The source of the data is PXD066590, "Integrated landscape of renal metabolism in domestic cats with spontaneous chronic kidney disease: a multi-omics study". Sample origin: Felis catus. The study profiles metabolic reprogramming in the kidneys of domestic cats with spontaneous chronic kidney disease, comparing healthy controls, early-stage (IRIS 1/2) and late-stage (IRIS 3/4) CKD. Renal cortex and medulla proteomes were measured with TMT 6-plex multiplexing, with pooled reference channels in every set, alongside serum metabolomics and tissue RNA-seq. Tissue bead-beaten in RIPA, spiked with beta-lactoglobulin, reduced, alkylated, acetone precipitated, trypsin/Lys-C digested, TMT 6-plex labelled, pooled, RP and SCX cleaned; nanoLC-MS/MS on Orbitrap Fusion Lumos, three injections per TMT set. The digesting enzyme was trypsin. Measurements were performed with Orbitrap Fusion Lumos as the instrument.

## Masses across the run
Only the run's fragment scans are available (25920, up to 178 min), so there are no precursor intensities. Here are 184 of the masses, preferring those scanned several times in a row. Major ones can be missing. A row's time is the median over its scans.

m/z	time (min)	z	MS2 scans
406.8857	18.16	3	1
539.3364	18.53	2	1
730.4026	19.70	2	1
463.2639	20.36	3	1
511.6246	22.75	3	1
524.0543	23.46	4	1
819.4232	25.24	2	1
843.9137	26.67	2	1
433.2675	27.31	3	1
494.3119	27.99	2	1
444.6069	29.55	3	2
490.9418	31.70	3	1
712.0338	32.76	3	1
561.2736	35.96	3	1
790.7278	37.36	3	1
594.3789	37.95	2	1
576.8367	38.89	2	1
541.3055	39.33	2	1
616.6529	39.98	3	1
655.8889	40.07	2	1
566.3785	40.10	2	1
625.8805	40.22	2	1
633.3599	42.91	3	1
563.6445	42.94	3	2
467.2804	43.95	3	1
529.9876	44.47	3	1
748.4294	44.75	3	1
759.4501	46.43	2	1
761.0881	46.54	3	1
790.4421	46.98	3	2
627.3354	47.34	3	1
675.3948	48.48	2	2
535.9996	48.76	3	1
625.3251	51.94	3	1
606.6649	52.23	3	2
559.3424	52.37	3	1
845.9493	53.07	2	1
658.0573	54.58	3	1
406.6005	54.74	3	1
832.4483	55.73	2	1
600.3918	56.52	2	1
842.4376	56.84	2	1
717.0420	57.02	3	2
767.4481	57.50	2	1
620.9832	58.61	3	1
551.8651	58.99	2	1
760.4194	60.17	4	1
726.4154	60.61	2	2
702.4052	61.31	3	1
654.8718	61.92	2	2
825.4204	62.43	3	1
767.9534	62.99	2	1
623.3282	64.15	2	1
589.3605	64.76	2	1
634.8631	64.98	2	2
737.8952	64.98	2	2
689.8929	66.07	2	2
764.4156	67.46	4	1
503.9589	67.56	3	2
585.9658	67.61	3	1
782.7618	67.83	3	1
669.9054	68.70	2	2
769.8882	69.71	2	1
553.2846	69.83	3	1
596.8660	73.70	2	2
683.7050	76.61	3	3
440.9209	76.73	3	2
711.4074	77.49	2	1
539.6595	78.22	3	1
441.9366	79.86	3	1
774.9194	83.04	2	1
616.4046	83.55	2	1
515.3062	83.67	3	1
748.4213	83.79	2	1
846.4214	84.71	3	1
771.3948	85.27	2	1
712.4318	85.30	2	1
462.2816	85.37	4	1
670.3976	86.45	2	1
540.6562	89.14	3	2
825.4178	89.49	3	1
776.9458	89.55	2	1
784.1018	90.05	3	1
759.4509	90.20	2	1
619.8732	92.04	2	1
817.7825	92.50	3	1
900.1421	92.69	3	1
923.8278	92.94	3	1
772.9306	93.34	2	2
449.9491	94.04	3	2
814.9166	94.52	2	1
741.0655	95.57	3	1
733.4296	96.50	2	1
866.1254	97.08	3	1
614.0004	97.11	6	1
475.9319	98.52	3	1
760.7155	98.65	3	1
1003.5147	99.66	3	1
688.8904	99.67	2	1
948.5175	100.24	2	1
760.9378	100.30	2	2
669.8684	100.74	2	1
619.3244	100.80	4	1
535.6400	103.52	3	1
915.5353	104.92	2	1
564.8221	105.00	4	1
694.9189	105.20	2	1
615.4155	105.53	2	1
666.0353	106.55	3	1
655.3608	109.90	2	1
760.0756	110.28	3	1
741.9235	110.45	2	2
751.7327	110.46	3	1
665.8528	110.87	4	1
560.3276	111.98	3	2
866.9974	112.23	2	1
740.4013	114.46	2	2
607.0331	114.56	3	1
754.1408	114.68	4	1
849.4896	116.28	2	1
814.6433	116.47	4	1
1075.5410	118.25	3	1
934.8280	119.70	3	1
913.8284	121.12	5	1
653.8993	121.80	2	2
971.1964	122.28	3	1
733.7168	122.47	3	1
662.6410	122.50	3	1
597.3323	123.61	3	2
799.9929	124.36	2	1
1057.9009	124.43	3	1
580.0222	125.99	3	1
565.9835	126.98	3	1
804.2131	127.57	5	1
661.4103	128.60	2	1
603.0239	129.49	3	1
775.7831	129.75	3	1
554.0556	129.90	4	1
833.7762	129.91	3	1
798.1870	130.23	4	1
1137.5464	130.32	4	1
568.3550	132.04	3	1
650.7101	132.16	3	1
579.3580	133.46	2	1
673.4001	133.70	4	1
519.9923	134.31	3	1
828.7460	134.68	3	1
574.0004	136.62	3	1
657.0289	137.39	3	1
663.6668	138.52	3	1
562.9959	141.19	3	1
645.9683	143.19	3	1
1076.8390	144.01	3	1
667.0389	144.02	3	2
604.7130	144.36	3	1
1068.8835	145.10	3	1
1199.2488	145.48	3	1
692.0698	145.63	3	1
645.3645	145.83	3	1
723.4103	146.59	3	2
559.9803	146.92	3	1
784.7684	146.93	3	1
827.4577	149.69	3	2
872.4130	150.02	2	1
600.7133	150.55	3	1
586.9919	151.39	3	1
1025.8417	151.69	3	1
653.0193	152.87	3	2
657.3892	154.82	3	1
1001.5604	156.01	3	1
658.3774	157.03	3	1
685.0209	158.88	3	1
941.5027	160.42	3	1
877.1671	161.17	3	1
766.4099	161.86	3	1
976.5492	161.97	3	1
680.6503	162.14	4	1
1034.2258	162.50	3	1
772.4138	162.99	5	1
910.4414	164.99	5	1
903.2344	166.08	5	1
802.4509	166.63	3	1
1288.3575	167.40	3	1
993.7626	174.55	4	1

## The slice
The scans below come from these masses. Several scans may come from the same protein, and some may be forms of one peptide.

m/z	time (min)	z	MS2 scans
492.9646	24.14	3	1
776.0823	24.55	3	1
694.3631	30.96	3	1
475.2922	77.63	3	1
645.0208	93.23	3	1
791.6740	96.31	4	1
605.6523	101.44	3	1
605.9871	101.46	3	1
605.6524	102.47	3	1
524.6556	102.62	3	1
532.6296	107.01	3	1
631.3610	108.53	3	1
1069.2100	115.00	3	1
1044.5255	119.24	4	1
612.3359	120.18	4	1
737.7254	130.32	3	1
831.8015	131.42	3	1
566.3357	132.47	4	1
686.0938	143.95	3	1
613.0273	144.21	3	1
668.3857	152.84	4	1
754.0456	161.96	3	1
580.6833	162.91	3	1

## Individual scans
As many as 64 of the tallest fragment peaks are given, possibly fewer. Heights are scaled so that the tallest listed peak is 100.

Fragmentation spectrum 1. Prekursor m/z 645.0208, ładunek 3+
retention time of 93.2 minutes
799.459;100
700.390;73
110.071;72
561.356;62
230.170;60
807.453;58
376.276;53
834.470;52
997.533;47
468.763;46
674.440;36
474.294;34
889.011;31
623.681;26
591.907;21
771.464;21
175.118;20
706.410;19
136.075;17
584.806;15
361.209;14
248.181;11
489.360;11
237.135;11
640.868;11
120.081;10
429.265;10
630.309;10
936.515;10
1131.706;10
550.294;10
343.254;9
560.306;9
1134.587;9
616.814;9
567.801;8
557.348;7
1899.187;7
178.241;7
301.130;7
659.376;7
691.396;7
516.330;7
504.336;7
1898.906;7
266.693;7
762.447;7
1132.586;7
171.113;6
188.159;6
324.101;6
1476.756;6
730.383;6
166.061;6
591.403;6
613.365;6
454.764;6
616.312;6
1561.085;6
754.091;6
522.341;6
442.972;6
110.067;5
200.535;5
Peak identities:
- imm. H, 110.071
- imm. Y, 136.075
- int(LG), 171.113
- tag ion, 230.170
- int(VH), 237.135
- int(HY), 301.130
- int(YC[+57.0215]), 324.101
- b1, 361.209
- y1, 376.276
- b6 2+, 468.763
- b2, 474.294
- y2, 504.336
- b7 2+, 550.294
- y3, 561.356
- y7 2+, 567.801
- b8 2+, 630.309
- y4, 674.440
- b4, 700.390
- y10 2+, 730.383
- a5, 771.464
- b5, 799.459
- y5, 834.470
- b6, 936.515
- y6, 997.533
- y7, 1134.587
Ranked matches:
1) [+229.1629]-MLPEVHYC[+57.0215]LGQK[+229.1629] [99%]

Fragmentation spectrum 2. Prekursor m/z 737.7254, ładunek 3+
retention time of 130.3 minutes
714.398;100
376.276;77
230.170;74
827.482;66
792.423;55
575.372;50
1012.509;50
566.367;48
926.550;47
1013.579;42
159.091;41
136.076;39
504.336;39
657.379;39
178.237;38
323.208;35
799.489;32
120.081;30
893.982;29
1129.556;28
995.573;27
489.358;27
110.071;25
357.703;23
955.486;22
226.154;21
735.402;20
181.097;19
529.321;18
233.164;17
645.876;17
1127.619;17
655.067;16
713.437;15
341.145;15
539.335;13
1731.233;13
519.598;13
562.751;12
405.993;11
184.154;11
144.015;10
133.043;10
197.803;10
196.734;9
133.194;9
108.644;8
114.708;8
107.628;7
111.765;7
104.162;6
Peak identities:
- imm. C(cam), 133.043
- imm. Y, 136.076
- imm. W, 159.091
- tag ion, 230.170
- y1, 376.276
- y2, 504.336
- b3, 529.321
- y3, 575.372
- b4, 657.379
- b5, 714.398
- y4, 735.402
- y5, 792.423
- a6, 799.489
- b6, 827.482
- b7, 926.550
- y6, 955.486
- b8-H2O, 995.573
- y7, 1012.509
- b8, 1013.579
Ranked matches:
1) [+229.1629]-GELQGIVSWGYGC[+57.0215]AQK[+229.1629] [99%]

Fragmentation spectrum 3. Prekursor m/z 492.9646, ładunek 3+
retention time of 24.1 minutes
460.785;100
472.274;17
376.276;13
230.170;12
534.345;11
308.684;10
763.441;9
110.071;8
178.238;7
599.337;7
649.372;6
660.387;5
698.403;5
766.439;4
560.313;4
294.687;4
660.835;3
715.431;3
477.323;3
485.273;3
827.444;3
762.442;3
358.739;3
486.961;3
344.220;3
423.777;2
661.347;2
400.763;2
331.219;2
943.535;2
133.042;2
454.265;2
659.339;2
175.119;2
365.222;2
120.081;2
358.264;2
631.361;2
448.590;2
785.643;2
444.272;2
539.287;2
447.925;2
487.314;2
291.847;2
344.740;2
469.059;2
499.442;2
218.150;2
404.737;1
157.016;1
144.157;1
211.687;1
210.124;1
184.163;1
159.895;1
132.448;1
Peak identities:
- tag ion, 230.170
- b3 2+, 308.684
- y1-H2O, 358.264
- y1, 376.276
- b6 2+, 472.274
- y2, 477.323
- precursor-H2O 3+, 486.961
- b2, 487.314
- y3, 534.345
- b3-NH3, 599.337
- y4-H2O, 631.361
- y4, 649.372
- b4-NH3, 698.403
- b4, 715.431
- b6, 943.535
Ranked matches:
1) [+229.1629]-RTEVLDGTK[+229.1629] [99%]

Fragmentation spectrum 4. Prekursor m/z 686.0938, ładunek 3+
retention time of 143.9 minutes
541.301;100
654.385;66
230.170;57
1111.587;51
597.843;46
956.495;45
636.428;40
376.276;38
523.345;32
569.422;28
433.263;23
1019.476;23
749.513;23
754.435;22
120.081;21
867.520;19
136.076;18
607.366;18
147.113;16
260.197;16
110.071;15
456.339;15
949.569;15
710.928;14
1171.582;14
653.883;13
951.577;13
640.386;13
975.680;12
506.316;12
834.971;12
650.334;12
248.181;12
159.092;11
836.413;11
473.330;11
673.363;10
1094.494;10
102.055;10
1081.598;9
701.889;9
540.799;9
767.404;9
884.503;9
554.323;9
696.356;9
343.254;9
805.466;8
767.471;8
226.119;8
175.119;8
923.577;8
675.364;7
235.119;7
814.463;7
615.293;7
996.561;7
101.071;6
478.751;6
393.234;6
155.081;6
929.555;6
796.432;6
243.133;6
Peak identities:
- imm. F, 120.081
- imm. Y, 136.076
- tag ion, 230.170
- y1, 376.276
- b1, 393.234
- b3 2+, 433.263
- y2-NH3, 506.316
- y2, 523.345
- b5 2+, 541.301
- b6 2+, 597.843
- y3, 636.428
- b7 2+, 654.385
- b8 2+, 710.928
- y4, 749.513
- b9 2+, 767.471
- y6, 975.680
- b5, 1081.598
Ranked matches:
1) [+229.1629]-YK[+229.1629]DTDLLILFK[+229.1629] [99%]

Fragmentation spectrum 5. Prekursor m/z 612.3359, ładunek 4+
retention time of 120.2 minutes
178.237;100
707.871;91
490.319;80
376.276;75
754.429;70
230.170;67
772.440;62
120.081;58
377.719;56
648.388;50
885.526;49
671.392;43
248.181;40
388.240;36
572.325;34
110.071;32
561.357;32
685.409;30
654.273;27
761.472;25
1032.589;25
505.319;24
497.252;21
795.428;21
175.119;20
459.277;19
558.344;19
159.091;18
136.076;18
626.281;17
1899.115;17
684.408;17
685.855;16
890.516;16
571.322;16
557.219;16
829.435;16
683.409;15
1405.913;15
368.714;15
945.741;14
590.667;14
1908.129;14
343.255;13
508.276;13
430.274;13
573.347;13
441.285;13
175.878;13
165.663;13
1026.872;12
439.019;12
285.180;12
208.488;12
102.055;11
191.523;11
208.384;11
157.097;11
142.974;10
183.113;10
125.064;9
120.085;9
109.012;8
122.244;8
Peak identities:
- imm. E, 102.055
- imm. F, 120.081
- tag ion, 230.170
- y1, 376.276
- b2, 388.240
- y2, 490.319
- int(PSNEE), 557.219
- y3, 561.357
- b4, 572.325
- y4, 648.388
- int(PPSNEE), 654.273
- b5, 671.392
- y11 2+, 707.871
- b6-H2O, 754.429
- y5, 761.472
- b6, 772.440
- y13-NH3 2+, 829.435
- b7, 885.526
- y6, 890.516
- b8, 1032.589
Ranked matches:
1) [+229.1629]-SAPSVTLFPPSNEELSANK[+229.1629] [99%]

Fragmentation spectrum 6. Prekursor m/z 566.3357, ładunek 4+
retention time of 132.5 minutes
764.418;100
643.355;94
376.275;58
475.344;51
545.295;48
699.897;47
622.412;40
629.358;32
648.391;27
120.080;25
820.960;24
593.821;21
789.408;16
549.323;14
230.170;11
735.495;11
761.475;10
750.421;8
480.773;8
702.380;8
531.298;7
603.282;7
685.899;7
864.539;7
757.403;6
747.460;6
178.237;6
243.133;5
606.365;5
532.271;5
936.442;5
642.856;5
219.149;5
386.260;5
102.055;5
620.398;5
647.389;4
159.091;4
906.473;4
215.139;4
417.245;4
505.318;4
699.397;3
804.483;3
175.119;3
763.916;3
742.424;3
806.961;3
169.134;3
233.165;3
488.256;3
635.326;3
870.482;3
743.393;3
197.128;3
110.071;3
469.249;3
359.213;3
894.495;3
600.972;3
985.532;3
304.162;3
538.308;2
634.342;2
Peak identities:
- imm. E, 102.055
- imm. F, 120.080
- int(PV-CO), 169.134
- int(PV), 197.128
- int(IE-CO), 215.139
- tag ion, 230.170
- int(IE), 243.133
- b1, 359.213
- y1, 376.275
- y2, 475.344
- b4 2+, 480.773
- b2, 488.256
- b5 2+, 545.295
- b6 2+, 593.821
- b3, 603.282
- y3, 622.412
- b7 2+, 643.355
- b8 2+, 699.897
- y4, 735.495
- b9 2+, 764.418
- b10 2+, 820.960
- y5, 864.539
- b11 2+, 894.495
Ranked matches:
1) [+229.1629]-EEDK[+229.1629]EPVIELFVK[+229.1629] [99%]
Likely co-fragmented peptide: [+229.1629]-GVYVLM[+15.9949]SGLDLER [z=3] - y1 175.119, y2 304.162, b2 386.260, y3 417.245, y4 532.271, b3 549.323, b4 648.391, y6 702.380, b5 761.475, y7 789.408, y8 936.442

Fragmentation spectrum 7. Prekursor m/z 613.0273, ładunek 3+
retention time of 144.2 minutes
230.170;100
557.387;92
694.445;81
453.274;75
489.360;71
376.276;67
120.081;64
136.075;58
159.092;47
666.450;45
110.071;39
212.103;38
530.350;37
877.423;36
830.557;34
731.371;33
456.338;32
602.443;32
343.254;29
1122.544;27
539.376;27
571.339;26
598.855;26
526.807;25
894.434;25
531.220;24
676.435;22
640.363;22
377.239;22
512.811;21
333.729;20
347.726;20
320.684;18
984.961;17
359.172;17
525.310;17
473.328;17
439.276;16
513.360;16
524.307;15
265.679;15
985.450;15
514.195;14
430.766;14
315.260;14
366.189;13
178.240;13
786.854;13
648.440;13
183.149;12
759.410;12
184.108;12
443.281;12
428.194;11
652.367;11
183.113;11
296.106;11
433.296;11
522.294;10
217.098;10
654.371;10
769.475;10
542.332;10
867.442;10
Peak identities:
- imm. Y, 136.075
- tag ion, 230.170
- y1, 376.276
- b3, 443.281
- y2, 489.360
- b4, 571.339
- y3, 602.443
- b5, 731.371
- y5, 830.557
- b6, 894.434
- b8, 1122.544
Ranked matches:
1) [+229.1629]-AAAQC[+57.0215]YIDLIIK[+229.1629] [99%]

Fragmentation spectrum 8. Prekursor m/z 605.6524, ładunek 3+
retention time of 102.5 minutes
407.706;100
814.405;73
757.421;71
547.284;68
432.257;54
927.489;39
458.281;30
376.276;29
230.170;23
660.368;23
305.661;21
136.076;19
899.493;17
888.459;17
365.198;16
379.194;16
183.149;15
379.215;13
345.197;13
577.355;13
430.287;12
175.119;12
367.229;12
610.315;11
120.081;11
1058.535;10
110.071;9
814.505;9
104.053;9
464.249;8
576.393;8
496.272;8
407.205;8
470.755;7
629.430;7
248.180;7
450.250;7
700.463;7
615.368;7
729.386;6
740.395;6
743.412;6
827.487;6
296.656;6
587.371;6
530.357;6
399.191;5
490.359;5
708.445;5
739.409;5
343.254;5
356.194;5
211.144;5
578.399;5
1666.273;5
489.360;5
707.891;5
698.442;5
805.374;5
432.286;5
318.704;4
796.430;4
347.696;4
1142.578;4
Peak identities:
- imm. M, 104.053
- imm. H, 110.071
- imm. F, 120.081
- y1, 175.119
- int(PL-CO), 183.149
- int(PL), 211.144
- tag ion, 230.170
- b3-H2O 2+, 296.656
- b3 2+, 305.661
- b1, 367.229
- b4 2+, 379.194
- y7 2+, 379.215
- b5-NH3 2+, 399.191
- b5 2+, 407.706
- y4, 432.257
- b6 2+, 464.249
- b2, 496.272
- y5, 547.284
- b3, 610.315
- y6, 660.368
- y7-H2O, 739.409
- y7-NH3, 740.395
- y7, 757.421
- b5, 814.405
- y8, 888.459
- a6, 899.493
- b6, 927.489
- b7, 1058.535
Ranked matches:
1) [+229.1629]-HENFGLMPLN[+0.9840]GSLR [99%]

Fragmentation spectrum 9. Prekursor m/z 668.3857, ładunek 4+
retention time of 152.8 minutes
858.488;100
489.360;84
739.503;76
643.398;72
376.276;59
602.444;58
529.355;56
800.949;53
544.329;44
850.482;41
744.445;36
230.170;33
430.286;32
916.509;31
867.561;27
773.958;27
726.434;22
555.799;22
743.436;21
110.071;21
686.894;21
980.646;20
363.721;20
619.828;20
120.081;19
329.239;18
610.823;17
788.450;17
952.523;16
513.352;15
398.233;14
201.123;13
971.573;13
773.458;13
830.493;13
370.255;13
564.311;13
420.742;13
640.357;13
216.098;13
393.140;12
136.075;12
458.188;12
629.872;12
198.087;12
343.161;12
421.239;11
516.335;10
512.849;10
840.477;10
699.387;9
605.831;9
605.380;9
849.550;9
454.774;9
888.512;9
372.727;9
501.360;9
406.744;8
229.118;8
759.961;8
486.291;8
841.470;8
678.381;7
Peak identities:
- imm. H, 110.071
- imm. Y, 136.075
- int(NT-H2O), 198.087
- int(TV), 201.123
- int(NT), 216.098
- int(DL), 229.118
- tag ion, 230.170
- b1, 329.239
- int(DLN), 343.161
- y4 2+, 370.255
- y1, 376.276
- int(NDY), 393.140
- b2, 430.286
- int(DLND), 458.188
- y2, 489.360
- a3, 501.360
- b3, 529.355
- y3, 602.444
- y8 2+, 629.872
- b4, 643.398
- y9-NH3 2+, 678.381
- y9 2+, 686.894
- b5-H2O, 726.434
- y4, 739.503
- y10 2+, 743.436
- b5, 744.445
- y11 2+, 800.949
- a6, 830.493
- b6-H2O, 840.477
- b6-NH3, 841.470
- y12 2+, 850.482
- b6, 858.488
- y5, 867.561
- b7, 971.573
- y6, 980.646
Ranked matches:
1) [+229.1629]-VTVNTNIVDLNDYLQHILK[+229.1629] [99%]

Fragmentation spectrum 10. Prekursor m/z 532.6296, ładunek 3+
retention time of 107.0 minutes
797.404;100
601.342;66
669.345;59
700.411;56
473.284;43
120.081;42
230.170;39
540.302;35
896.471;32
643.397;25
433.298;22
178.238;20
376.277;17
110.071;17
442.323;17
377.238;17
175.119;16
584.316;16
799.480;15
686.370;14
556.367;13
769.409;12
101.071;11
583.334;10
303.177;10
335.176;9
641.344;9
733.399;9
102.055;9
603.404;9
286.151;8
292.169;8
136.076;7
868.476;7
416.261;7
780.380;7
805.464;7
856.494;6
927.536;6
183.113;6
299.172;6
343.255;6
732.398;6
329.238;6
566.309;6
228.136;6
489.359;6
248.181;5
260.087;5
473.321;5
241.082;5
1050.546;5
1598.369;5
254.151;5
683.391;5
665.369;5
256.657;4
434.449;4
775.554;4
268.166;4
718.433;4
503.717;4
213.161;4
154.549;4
Peak identities:
- imm. Q, 101.071
- imm. E, 102.055
- imm. F, 120.081
- imm. Y, 136.076
- y1, 175.119
- int(QV), 228.136
- tag ion, 230.170
- y2-NH3, 286.151
- int(QGI), 299.172
- y2, 303.177
- b1, 377.238
- y3, 416.261
- y4, 473.284
- b2, 540.302
- y5-NH3, 584.316
- y5, 601.342
- a3, 641.344
- b3, 669.345
- y6, 700.411
- a4, 769.409
- b4-NH3, 780.380
- b4, 797.404
- y7, 799.480
- a5, 868.476
- b5, 896.471
- y8, 927.536
Ranked matches:
1) [+229.1629]-FYEQVVQGIQR [99%]

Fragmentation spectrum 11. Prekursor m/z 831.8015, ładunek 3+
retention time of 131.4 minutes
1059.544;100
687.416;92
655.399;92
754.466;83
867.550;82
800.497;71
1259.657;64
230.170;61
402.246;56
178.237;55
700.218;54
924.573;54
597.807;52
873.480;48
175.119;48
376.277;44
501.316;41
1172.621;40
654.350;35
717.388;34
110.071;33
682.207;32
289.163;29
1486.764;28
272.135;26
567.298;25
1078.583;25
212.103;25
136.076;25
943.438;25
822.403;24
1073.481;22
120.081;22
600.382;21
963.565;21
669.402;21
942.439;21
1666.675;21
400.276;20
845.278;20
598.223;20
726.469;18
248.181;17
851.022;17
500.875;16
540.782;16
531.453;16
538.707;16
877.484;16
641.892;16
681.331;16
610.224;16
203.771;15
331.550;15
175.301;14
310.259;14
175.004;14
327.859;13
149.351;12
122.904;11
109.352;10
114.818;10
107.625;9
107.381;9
Peak identities:
- y1, 175.119
- tag ion, 230.170
- b2, 400.276
- b5, 655.399
- y7, 717.388
- a6, 726.469
- b6, 754.466
- b7, 867.550
- y9, 873.480
- b8, 924.573
- y11, 1059.544
- y12, 1172.621
- y13, 1259.657
Ranked matches:
1) [+229.1629]-VAPSAVLGPNVSIGEGVTVGEGVR [90%]

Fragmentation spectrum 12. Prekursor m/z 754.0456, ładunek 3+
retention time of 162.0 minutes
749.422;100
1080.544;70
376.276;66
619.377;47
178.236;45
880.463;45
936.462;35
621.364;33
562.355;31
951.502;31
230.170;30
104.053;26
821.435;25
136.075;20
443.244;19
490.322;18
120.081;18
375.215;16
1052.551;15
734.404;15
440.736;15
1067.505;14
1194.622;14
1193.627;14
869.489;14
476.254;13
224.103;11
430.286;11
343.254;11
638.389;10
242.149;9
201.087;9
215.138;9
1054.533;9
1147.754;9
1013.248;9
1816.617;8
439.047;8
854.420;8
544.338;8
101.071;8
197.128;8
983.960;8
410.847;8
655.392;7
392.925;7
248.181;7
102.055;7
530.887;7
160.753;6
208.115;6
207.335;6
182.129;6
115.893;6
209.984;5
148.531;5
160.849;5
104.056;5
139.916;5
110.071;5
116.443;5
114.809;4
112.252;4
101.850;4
Peak identities:
- imm. Q, 101.071
- imm. E, 102.055
- imm. M, 104.053
- imm. F, 120.081
- int(AE), 201.087
- tag ion, 230.170
- b1, 343.254
- y1, 376.276
- b2, 490.322
- y2, 562.355
- y3, 619.377
- b3, 621.364
- y4, 734.404
- b4, 749.422
- y5, 821.435
- b5, 880.463
- y6, 936.462
- b6, 951.502
- a7, 1052.551
- y7, 1067.505
- b7, 1080.544
- b8, 1193.627
- b8 13C, 1194.622
Ranked matches:
1) [+229.1629]-LFMQMAELMDSDGWK[+229.1629] [99%]

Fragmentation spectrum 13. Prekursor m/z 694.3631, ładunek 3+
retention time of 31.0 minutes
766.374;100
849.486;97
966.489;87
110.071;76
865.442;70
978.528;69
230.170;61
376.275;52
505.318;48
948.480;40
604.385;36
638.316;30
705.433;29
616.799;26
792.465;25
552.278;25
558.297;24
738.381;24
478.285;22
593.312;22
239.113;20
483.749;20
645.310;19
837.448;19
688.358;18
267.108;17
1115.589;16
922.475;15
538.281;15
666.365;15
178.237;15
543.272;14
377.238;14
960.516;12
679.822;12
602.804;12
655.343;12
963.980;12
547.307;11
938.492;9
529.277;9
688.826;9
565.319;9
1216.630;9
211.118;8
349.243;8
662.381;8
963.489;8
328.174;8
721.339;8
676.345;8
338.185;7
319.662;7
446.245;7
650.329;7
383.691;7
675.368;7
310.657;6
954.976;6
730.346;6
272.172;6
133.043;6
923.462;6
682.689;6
Peak identities:
- imm. H, 110.071
- imm. C(cam), 133.043
- int(TH-CO), 211.118
- tag ion, 230.170
- int(TH), 239.113
- int(HE), 267.108
- a1, 349.243
- y1, 376.275
- b1, 377.238
- b2, 478.285
- y2, 505.318
- b7-H2O 2+, 543.272
- b7 2+, 552.278
- y8 2+, 558.297
- y3, 604.385
- b8 2+, 616.799
- b3, 638.316
- b9 2+, 645.310
- b10-H2O 2+, 679.822
- precursor-H2O 3+, 688.358
- b10 2+, 688.826
- y4, 705.433
- b11-H2O 2+, 730.346
- a4, 738.381
- b4, 766.374
- y5, 792.465
- a5, 837.448
- y6, 849.486
- b5, 865.442
- a6, 938.492
- b6-H2O, 948.480
- y7-H2O, 960.516
- b6, 966.489
- y7, 978.528
- y8, 1115.589
- y9, 1216.630
Ranked matches:
1) [+229.1629]-FTC[+57.0215]QVTHEGSTVEK[+229.1629] [99%]

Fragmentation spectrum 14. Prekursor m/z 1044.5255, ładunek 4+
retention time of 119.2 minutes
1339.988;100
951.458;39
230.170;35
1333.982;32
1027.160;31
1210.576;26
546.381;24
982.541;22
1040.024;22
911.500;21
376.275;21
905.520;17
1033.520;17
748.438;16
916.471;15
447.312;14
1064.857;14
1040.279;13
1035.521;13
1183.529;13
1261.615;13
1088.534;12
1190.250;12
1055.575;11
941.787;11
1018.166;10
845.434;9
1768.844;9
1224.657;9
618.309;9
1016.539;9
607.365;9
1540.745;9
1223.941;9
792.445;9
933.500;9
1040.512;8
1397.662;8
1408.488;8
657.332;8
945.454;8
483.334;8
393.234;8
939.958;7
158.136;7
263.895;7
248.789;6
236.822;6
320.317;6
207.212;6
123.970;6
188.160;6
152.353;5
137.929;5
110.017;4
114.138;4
Peak identities:
- tag ion, 230.170
- y1, 376.275
- b1, 393.234
- y2, 447.312
- y3, 546.381
- b3, 607.365
- b9 2+, 657.332
- y5, 748.438
- b5, 792.445
- y12 2+, 905.520
- y6, 911.500
- b14-NH3 2+, 945.454
- b20 3+, 951.458
- y7, 982.541
- precursor-H2O 4+, 1040.024
- precursor-NH3 4+, 1040.279
- b18 2+, 1183.529
- y27 3+, 1190.250
- b27 3+, 1210.576
- y28 3+, 1223.941
- y9, 1224.657
- y29 3+, 1261.615
- b22 2+, 1540.745
Ranked matches:
1) [+229.1629]-YLTNAYSRDEFTN[+0.9840]TC[+57.0215]PSDK[+229.1629]EVEIAYSDVAK[+229.1629] [70%]
2) other [30%]

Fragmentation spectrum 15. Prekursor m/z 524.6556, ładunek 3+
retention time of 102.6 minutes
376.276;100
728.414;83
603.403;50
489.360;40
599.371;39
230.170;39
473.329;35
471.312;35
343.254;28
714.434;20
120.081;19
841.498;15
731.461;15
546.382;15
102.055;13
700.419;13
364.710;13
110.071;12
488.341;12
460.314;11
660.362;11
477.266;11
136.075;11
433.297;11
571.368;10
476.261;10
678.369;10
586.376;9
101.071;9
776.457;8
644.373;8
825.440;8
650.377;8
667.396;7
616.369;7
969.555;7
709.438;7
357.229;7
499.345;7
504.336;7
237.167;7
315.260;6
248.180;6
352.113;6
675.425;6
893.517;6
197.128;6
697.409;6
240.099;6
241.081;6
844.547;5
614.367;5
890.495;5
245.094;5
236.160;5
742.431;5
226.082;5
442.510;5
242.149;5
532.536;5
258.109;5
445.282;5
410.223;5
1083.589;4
Peak identities:
- imm. Q, 101.071
- imm. E, 102.055
- tag ion, 230.170
- int(QE-H2O), 240.099
- int(LQ), 242.149
- int(QE), 258.109
- a1, 315.260
- b1, 343.254
- y1, 376.276
- b2, 471.312
- y2, 489.360
- y3-NH3, 586.376
- b3, 599.371
- y3, 603.403
- a4, 700.419
- y4-NH3, 714.434
- b4, 728.414
- y4, 731.461
- b5, 841.498
- y5, 844.547
- b6, 969.555
Ranked matches:
1) [+229.1629]-LQQELQNLK[+229.1629] [99%]

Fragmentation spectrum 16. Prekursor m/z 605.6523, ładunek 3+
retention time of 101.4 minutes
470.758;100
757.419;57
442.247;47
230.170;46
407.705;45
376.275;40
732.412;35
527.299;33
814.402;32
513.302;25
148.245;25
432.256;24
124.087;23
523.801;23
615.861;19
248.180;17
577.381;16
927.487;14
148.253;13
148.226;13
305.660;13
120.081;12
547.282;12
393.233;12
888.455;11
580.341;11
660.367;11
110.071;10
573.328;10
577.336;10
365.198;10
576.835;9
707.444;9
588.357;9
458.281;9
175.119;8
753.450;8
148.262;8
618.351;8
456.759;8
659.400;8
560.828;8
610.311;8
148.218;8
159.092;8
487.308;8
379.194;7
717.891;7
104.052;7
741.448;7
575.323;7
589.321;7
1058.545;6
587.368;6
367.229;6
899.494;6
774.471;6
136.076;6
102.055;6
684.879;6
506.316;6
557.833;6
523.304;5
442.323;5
The same precursor as scan 8. Recurring here: that scan's b5 2+, b6, y1, y4, y5, y6, y7 and y8.
Peak identities:
- imm. E, 102.055
- imm. M, 104.052
- imm. H, 110.071
- imm. F, 120.081
- y1, 175.119
- tag ion, 230.170
- b3 2+, 305.660
- b1, 367.229
- b4 2+, 379.194
- b5 2+, 407.705
- y4, 432.256
- y5, 547.282
- b3, 610.311
- y6, 660.367
- y7, 757.419
- b5, 814.402
- y8, 888.455
- a6, 899.494
- b6, 927.487
Ranked matches:
1) [+229.1629]-HENFGLMPLN[+0.9840]GSLR [99%]

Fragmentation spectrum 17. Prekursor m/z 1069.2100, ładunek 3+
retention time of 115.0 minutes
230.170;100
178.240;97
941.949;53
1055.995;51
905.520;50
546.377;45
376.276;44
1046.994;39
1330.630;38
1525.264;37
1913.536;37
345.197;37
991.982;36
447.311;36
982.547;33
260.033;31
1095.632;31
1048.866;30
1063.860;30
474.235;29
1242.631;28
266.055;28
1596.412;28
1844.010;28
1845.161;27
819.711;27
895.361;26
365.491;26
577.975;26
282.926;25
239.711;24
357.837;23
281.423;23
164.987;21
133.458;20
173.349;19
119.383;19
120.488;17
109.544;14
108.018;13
Peak identities:
- tag ion, 230.170
- b1, 345.197
- y1, 376.276
- y2, 447.311
- b2, 474.235
- y3, 546.377
- y12 2+, 905.520
- b12 2+, 941.949
- y7, 982.547
- b14-H2O 2+, 1046.994
- b14 2+, 1055.995
- y8, 1095.632
- y18 2+, 1242.631
- b19 2+, 1330.630
Ranked matches:
1) [+229.1629]-DEFTNTC[+57.0215]PSDK[+229.1629]EVEIAYSDVAK[+229.1629] [90%]

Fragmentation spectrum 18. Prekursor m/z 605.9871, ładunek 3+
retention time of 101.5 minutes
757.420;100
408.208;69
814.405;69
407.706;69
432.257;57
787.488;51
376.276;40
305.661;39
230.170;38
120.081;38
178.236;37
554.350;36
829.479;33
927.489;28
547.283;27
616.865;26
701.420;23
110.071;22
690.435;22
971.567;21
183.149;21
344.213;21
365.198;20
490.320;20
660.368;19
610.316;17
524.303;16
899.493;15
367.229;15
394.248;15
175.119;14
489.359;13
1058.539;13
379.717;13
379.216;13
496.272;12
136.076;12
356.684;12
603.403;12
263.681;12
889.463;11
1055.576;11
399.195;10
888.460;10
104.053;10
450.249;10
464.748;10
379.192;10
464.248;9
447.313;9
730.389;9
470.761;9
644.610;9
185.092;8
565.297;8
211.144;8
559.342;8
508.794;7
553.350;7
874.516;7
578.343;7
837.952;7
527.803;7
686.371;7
Peak identities:
- imm. M, 104.053
- imm. H, 110.071
- imm. F, 120.081
- y1, 175.119
- int(PL-CO), 183.149
- int(PL), 211.144
- tag ion, 230.170
- b3 2+, 305.661
- b1, 367.229
- b4 2+, 379.192
- y7 2+, 379.216
- y7 2+ 13C, 379.717
- b5-NH3 2+, 399.195
- b5 2+, 407.706
- b5 2+ 13C, 408.208
- y4, 432.257
- b6 2+, 464.248
- b6 2+ 13C, 464.748
- b2, 496.272
- y5, 547.283
- b3, 610.316
- y6, 660.368
- y7, 757.420
- b5, 814.405
- y8, 888.460
- y8 13C, 889.463
- a6, 899.493
- b6, 927.489
- b7, 1058.539
Ranked matches:
1) [+229.1629]-HENFGLMPLN[+0.9840]GSLR with an M+1 precursor [90%]

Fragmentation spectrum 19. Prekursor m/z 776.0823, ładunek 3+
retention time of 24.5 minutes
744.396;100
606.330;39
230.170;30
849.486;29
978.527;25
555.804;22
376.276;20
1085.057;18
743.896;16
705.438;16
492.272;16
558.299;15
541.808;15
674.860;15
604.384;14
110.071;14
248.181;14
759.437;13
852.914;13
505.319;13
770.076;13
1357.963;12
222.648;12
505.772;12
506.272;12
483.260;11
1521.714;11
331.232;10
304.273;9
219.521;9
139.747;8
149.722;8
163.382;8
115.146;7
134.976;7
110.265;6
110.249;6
Peak identities:
- imm. H, 110.071
- tag ion, 230.170
- y1, 376.276
- y2, 505.319
- y8 2+, 558.299
- y3, 604.384
- y4, 705.438
- y6, 849.486
- y13 2+, 852.914
- y7, 978.527
Ranked matches:
1) [+229.1629]-SRFTC[+57.0215]QVTHEGSTVEK[+229.1629] with an M+2 precursor [90%]

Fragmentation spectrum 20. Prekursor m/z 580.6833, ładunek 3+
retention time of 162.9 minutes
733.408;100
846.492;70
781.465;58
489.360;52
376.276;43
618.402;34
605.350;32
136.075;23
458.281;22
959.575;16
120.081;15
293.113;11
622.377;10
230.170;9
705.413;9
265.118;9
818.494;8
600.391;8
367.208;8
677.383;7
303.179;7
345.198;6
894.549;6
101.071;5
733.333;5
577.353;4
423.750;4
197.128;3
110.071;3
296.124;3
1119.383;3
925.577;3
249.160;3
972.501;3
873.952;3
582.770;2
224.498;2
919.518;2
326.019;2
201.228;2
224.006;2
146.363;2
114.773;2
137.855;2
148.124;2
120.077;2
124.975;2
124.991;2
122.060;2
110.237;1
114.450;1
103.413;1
Peak identities:
- imm. Q, 101.071
- imm. F, 120.081
- imm. Y, 136.075
- tag ion, 230.170
- int(YE-CO), 265.118
- int(YE), 293.113
- b1, 345.198
- y1, 376.276
- b2, 458.281
- y2, 489.360
- a3, 577.353
- y3-H2O, 600.391
- b3, 605.350
- y3, 618.402
- a4, 705.413
- b4, 733.408
- y4, 781.465
- a5, 818.494
- b5, 846.492
- y5, 894.549
- b6, 959.575
Ranked matches:
1) [+229.1629]-DLFQLIYELK[+229.1629] [99%]

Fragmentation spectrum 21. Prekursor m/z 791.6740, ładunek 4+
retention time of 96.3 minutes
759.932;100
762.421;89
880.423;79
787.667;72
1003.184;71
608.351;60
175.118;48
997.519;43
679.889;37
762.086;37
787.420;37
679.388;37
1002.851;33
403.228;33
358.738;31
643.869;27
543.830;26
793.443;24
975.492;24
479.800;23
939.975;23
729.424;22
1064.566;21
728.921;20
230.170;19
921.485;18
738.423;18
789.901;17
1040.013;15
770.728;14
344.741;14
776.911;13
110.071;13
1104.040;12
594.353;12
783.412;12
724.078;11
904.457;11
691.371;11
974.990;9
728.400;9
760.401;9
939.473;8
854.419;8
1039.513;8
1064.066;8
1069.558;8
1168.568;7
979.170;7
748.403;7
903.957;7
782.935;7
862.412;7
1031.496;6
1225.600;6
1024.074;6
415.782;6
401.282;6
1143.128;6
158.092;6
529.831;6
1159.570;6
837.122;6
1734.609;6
Peak identities:
- imm. H, 110.071
- y1-NH3, 158.092
- y1, 175.118
- tag ion, 230.170
- b2 2+, 358.738
- y3, 403.228
- b4 2+, 479.800
- b5 2+, 543.830
- b6 2+, 608.351
- b7 2+, 643.869
- b8 2+, 679.388
- b8 2+ 13C, 679.889
- b9 2+, 728.921
- b9 2+ 13C, 729.424
- b16 3+, 762.086
- b16 3+ 13C, 762.421
- precursor-NH3 4+, 787.420
- precursor-NH3 4+ 13C, 787.667
- y13 2+, 789.901
- b10 2+, 793.443
- b18 3+, 837.122
- y14 2+, 854.419
- y7-H2O, 862.412
- y7, 880.423
- y15 2+, 903.957
- y15 2+ 13C, 904.457
- y16 2+, 939.473
- y17 2+, 974.990
- y18 2+, 1039.513
- y18 2+ 13C, 1040.013
Ranked matches:
1) [+229.1629]-K[+229.1629]EIEQEAAVEVSQLRDPQHDLDR [99%]

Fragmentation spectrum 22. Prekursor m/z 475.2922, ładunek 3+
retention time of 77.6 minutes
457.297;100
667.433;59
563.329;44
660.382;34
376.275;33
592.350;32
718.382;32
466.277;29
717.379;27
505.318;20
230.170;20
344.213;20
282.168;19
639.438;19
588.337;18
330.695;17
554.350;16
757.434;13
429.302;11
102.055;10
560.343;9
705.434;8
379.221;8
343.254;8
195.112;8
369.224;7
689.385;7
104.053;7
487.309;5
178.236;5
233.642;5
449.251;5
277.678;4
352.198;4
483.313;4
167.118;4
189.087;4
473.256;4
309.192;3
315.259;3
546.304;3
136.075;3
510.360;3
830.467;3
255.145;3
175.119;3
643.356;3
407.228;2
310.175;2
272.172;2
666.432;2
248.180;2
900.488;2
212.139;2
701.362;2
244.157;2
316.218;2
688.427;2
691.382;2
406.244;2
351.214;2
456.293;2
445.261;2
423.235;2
Peak identities:
- int(PP-CO), 167.118
- y1, 175.119
- int(PP), 195.112
- tag ion, 230.170
- y4 2+, 233.642
- y2-NH3, 255.145
- y2, 272.172
- y5 2+, 282.168
- a1, 316.218
- y6 2+, 330.695
- b1, 344.213
- y3-H2O, 351.214
- y3-NH3, 352.198
- y3, 369.224
- y7 2+, 379.221
- a2, 429.302
- y4-NH3, 449.251
- b2, 457.297
- y4, 466.277
- y5-NH3, 546.304
- b3, 554.350
- y5, 563.329
- a4, 639.438
- y6-NH3, 643.356
- y6, 660.382
- b4, 667.433
- y7, 757.434
Ranked matches:
1) [+229.1629]-NLPLPPPPPPR [99%]

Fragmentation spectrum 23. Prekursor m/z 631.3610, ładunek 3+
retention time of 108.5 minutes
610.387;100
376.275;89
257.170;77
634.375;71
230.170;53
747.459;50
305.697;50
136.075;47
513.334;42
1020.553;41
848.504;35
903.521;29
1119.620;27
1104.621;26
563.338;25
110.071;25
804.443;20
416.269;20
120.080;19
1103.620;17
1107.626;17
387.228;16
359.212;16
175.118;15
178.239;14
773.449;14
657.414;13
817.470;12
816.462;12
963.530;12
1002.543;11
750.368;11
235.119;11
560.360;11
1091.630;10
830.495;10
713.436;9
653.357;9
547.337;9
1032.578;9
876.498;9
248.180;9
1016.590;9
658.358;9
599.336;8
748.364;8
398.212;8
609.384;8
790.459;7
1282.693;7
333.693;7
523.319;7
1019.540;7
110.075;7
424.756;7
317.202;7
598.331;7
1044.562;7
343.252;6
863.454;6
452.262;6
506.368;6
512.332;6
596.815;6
Peak identities:
- imm. H, 110.071
- imm. F, 120.080
- imm. Y, 136.075
- tag ion, 230.170
- int(PH), 235.119
- y2 2+, 257.170
- y3 2+, 305.697
- b1, 317.202
- y1, 376.275
- y4 2+, 387.228
- b2, 416.269
- y2, 513.334
- b3, 563.338
- y3, 610.387
- b4, 634.375
- b5, 747.459
- y4, 773.449
- b6-H2O, 830.495
- b6, 848.504
- b7, 963.530
- b8-H2O, 1002.543
- b8, 1020.553
- y7, 1044.562
- a9, 1091.630
- b9, 1119.620
- b10, 1282.693
Ranked matches:
1) [+229.1629]-SVFALTN[+0.9840]GVYPHK[+229.1629] [98%]

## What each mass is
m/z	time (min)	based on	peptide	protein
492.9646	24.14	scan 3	[+229.1629]-RTEVLDGTK[+229.1629]	UQCRFS1
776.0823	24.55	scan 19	[+229.1629]-SRFTC[+57.0215]QVTHEGSTVEK[+229.1629] with an M+2 precursor	Ig-like domain-containing protein (A0ABI7XR57)
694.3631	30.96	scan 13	[+229.1629]-FTC[+57.0215]QVTHEGSTVEK[+229.1629]	Ig-like domain-containing protein (A0ABI7XR57)
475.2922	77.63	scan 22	[+229.1629]-NLPLPPPPPPR	HNRNPK
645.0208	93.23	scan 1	[+229.1629]-MLPEVHYC[+57.0215]LGQK[+229.1629]	GALT
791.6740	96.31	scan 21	[+229.1629]-K[+229.1629]EIEQEAAVEVSQLRDPQHDLDR	UQCRFS1
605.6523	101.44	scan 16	[+229.1629]-HENFGLMPLN[+0.9840]GSLR	Flavin-containing monooxygenase (A0ABI7WA93)
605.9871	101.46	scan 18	[+229.1629]-HENFGLMPLN[+0.9840]GSLR with an M+1 precursor	Flavin-containing monooxygenase (A0ABI7WA93)
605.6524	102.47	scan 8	[+229.1629]-HENFGLMPLN[+0.9840]GSLR	Flavin-containing monooxygenase (A0ABI7WA93)
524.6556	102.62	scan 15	[+229.1629]-LQQELQNLK[+229.1629]	PROM2
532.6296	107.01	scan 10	[+229.1629]-FYEQVVQGIQR	PELO
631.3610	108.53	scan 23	[+229.1629]-SVFALTN[+0.9840]GVYPHK[+229.1629]	60S ribosomal protein L6 (A0ABI7Y2M1)
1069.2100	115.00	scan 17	[+229.1629]-DEFTNTC[+57.0215]PSDK[+229.1629]EVEIAYSDVAK[+229.1629]	CLIC4
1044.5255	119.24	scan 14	[+229.1629]-YLTNAYSRDEFTN[+0.9840]TC[+57.0215]PSDK[+229.1629]EVEIAYSDVAK[+229.1629] (uncertain)	CLIC4, if the peptide is right
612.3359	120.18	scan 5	[+229.1629]-SAPSVTLFPPSNEELSANK[+229.1629]	Ig-like domain-containing protein (A0ABI7XR57)
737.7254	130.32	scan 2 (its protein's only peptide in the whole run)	[+229.1629]-GELQGIVSWGYGC[+57.0215]AQK[+229.1629]	trypsin (A0ABI7Z847) (rests on one peptide)
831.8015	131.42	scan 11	[+229.1629]-VAPSAVLGPNVSIGEGVTVGEGVR	GMPPA
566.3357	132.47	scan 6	[+229.1629]-EEDK[+229.1629]EPVIELFVK[+229.1629]	CLIC4
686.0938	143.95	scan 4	[+229.1629]-YK[+229.1629]DTDLLILFK[+229.1629]	SSB
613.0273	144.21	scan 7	[+229.1629]-AAAQC[+57.0215]YIDLIIK[+229.1629]	COPB1
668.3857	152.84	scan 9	[+229.1629]-VTVNTNIVDLNDYLQHILK[+229.1629]	COPB1
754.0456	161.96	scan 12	[+229.1629]-LFMQMAELMDSDGWK[+229.1629]	GLA
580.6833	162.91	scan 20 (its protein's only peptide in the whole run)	[+229.1629]-DLFQLIYELK[+229.1629]	DAB1 (rests on one peptide)

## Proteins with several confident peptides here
- Scans 3 and 21: 2 peptides of Cytochrome b-c1 complex subunit Rieske, mitochondrial (UQCRFS1, A0ABI7W692). These scans cover residues 93-101 and 182-204 of its 274 residues.
- Scans 5, 13 and 19: 3 peptides of Ig-like domain-containing protein (A0ABI7XR57). These scans cover residues 5-23 and 83-98 of its 106 residues.
- Scans 6 and 17: 2 peptides of Chloride intracellular channel protein (CLIC4, A0ABI8AD37). These scans cover residues 12-24 and 228-249 of its 253 residues. Scan 14 may belong here too.
- Scans 7 and 9: 2 peptides of Coatomer subunit beta (COPB1, A0ABI7YNT6). These scans cover residues 280-291 and 853-871 of its 990 residues.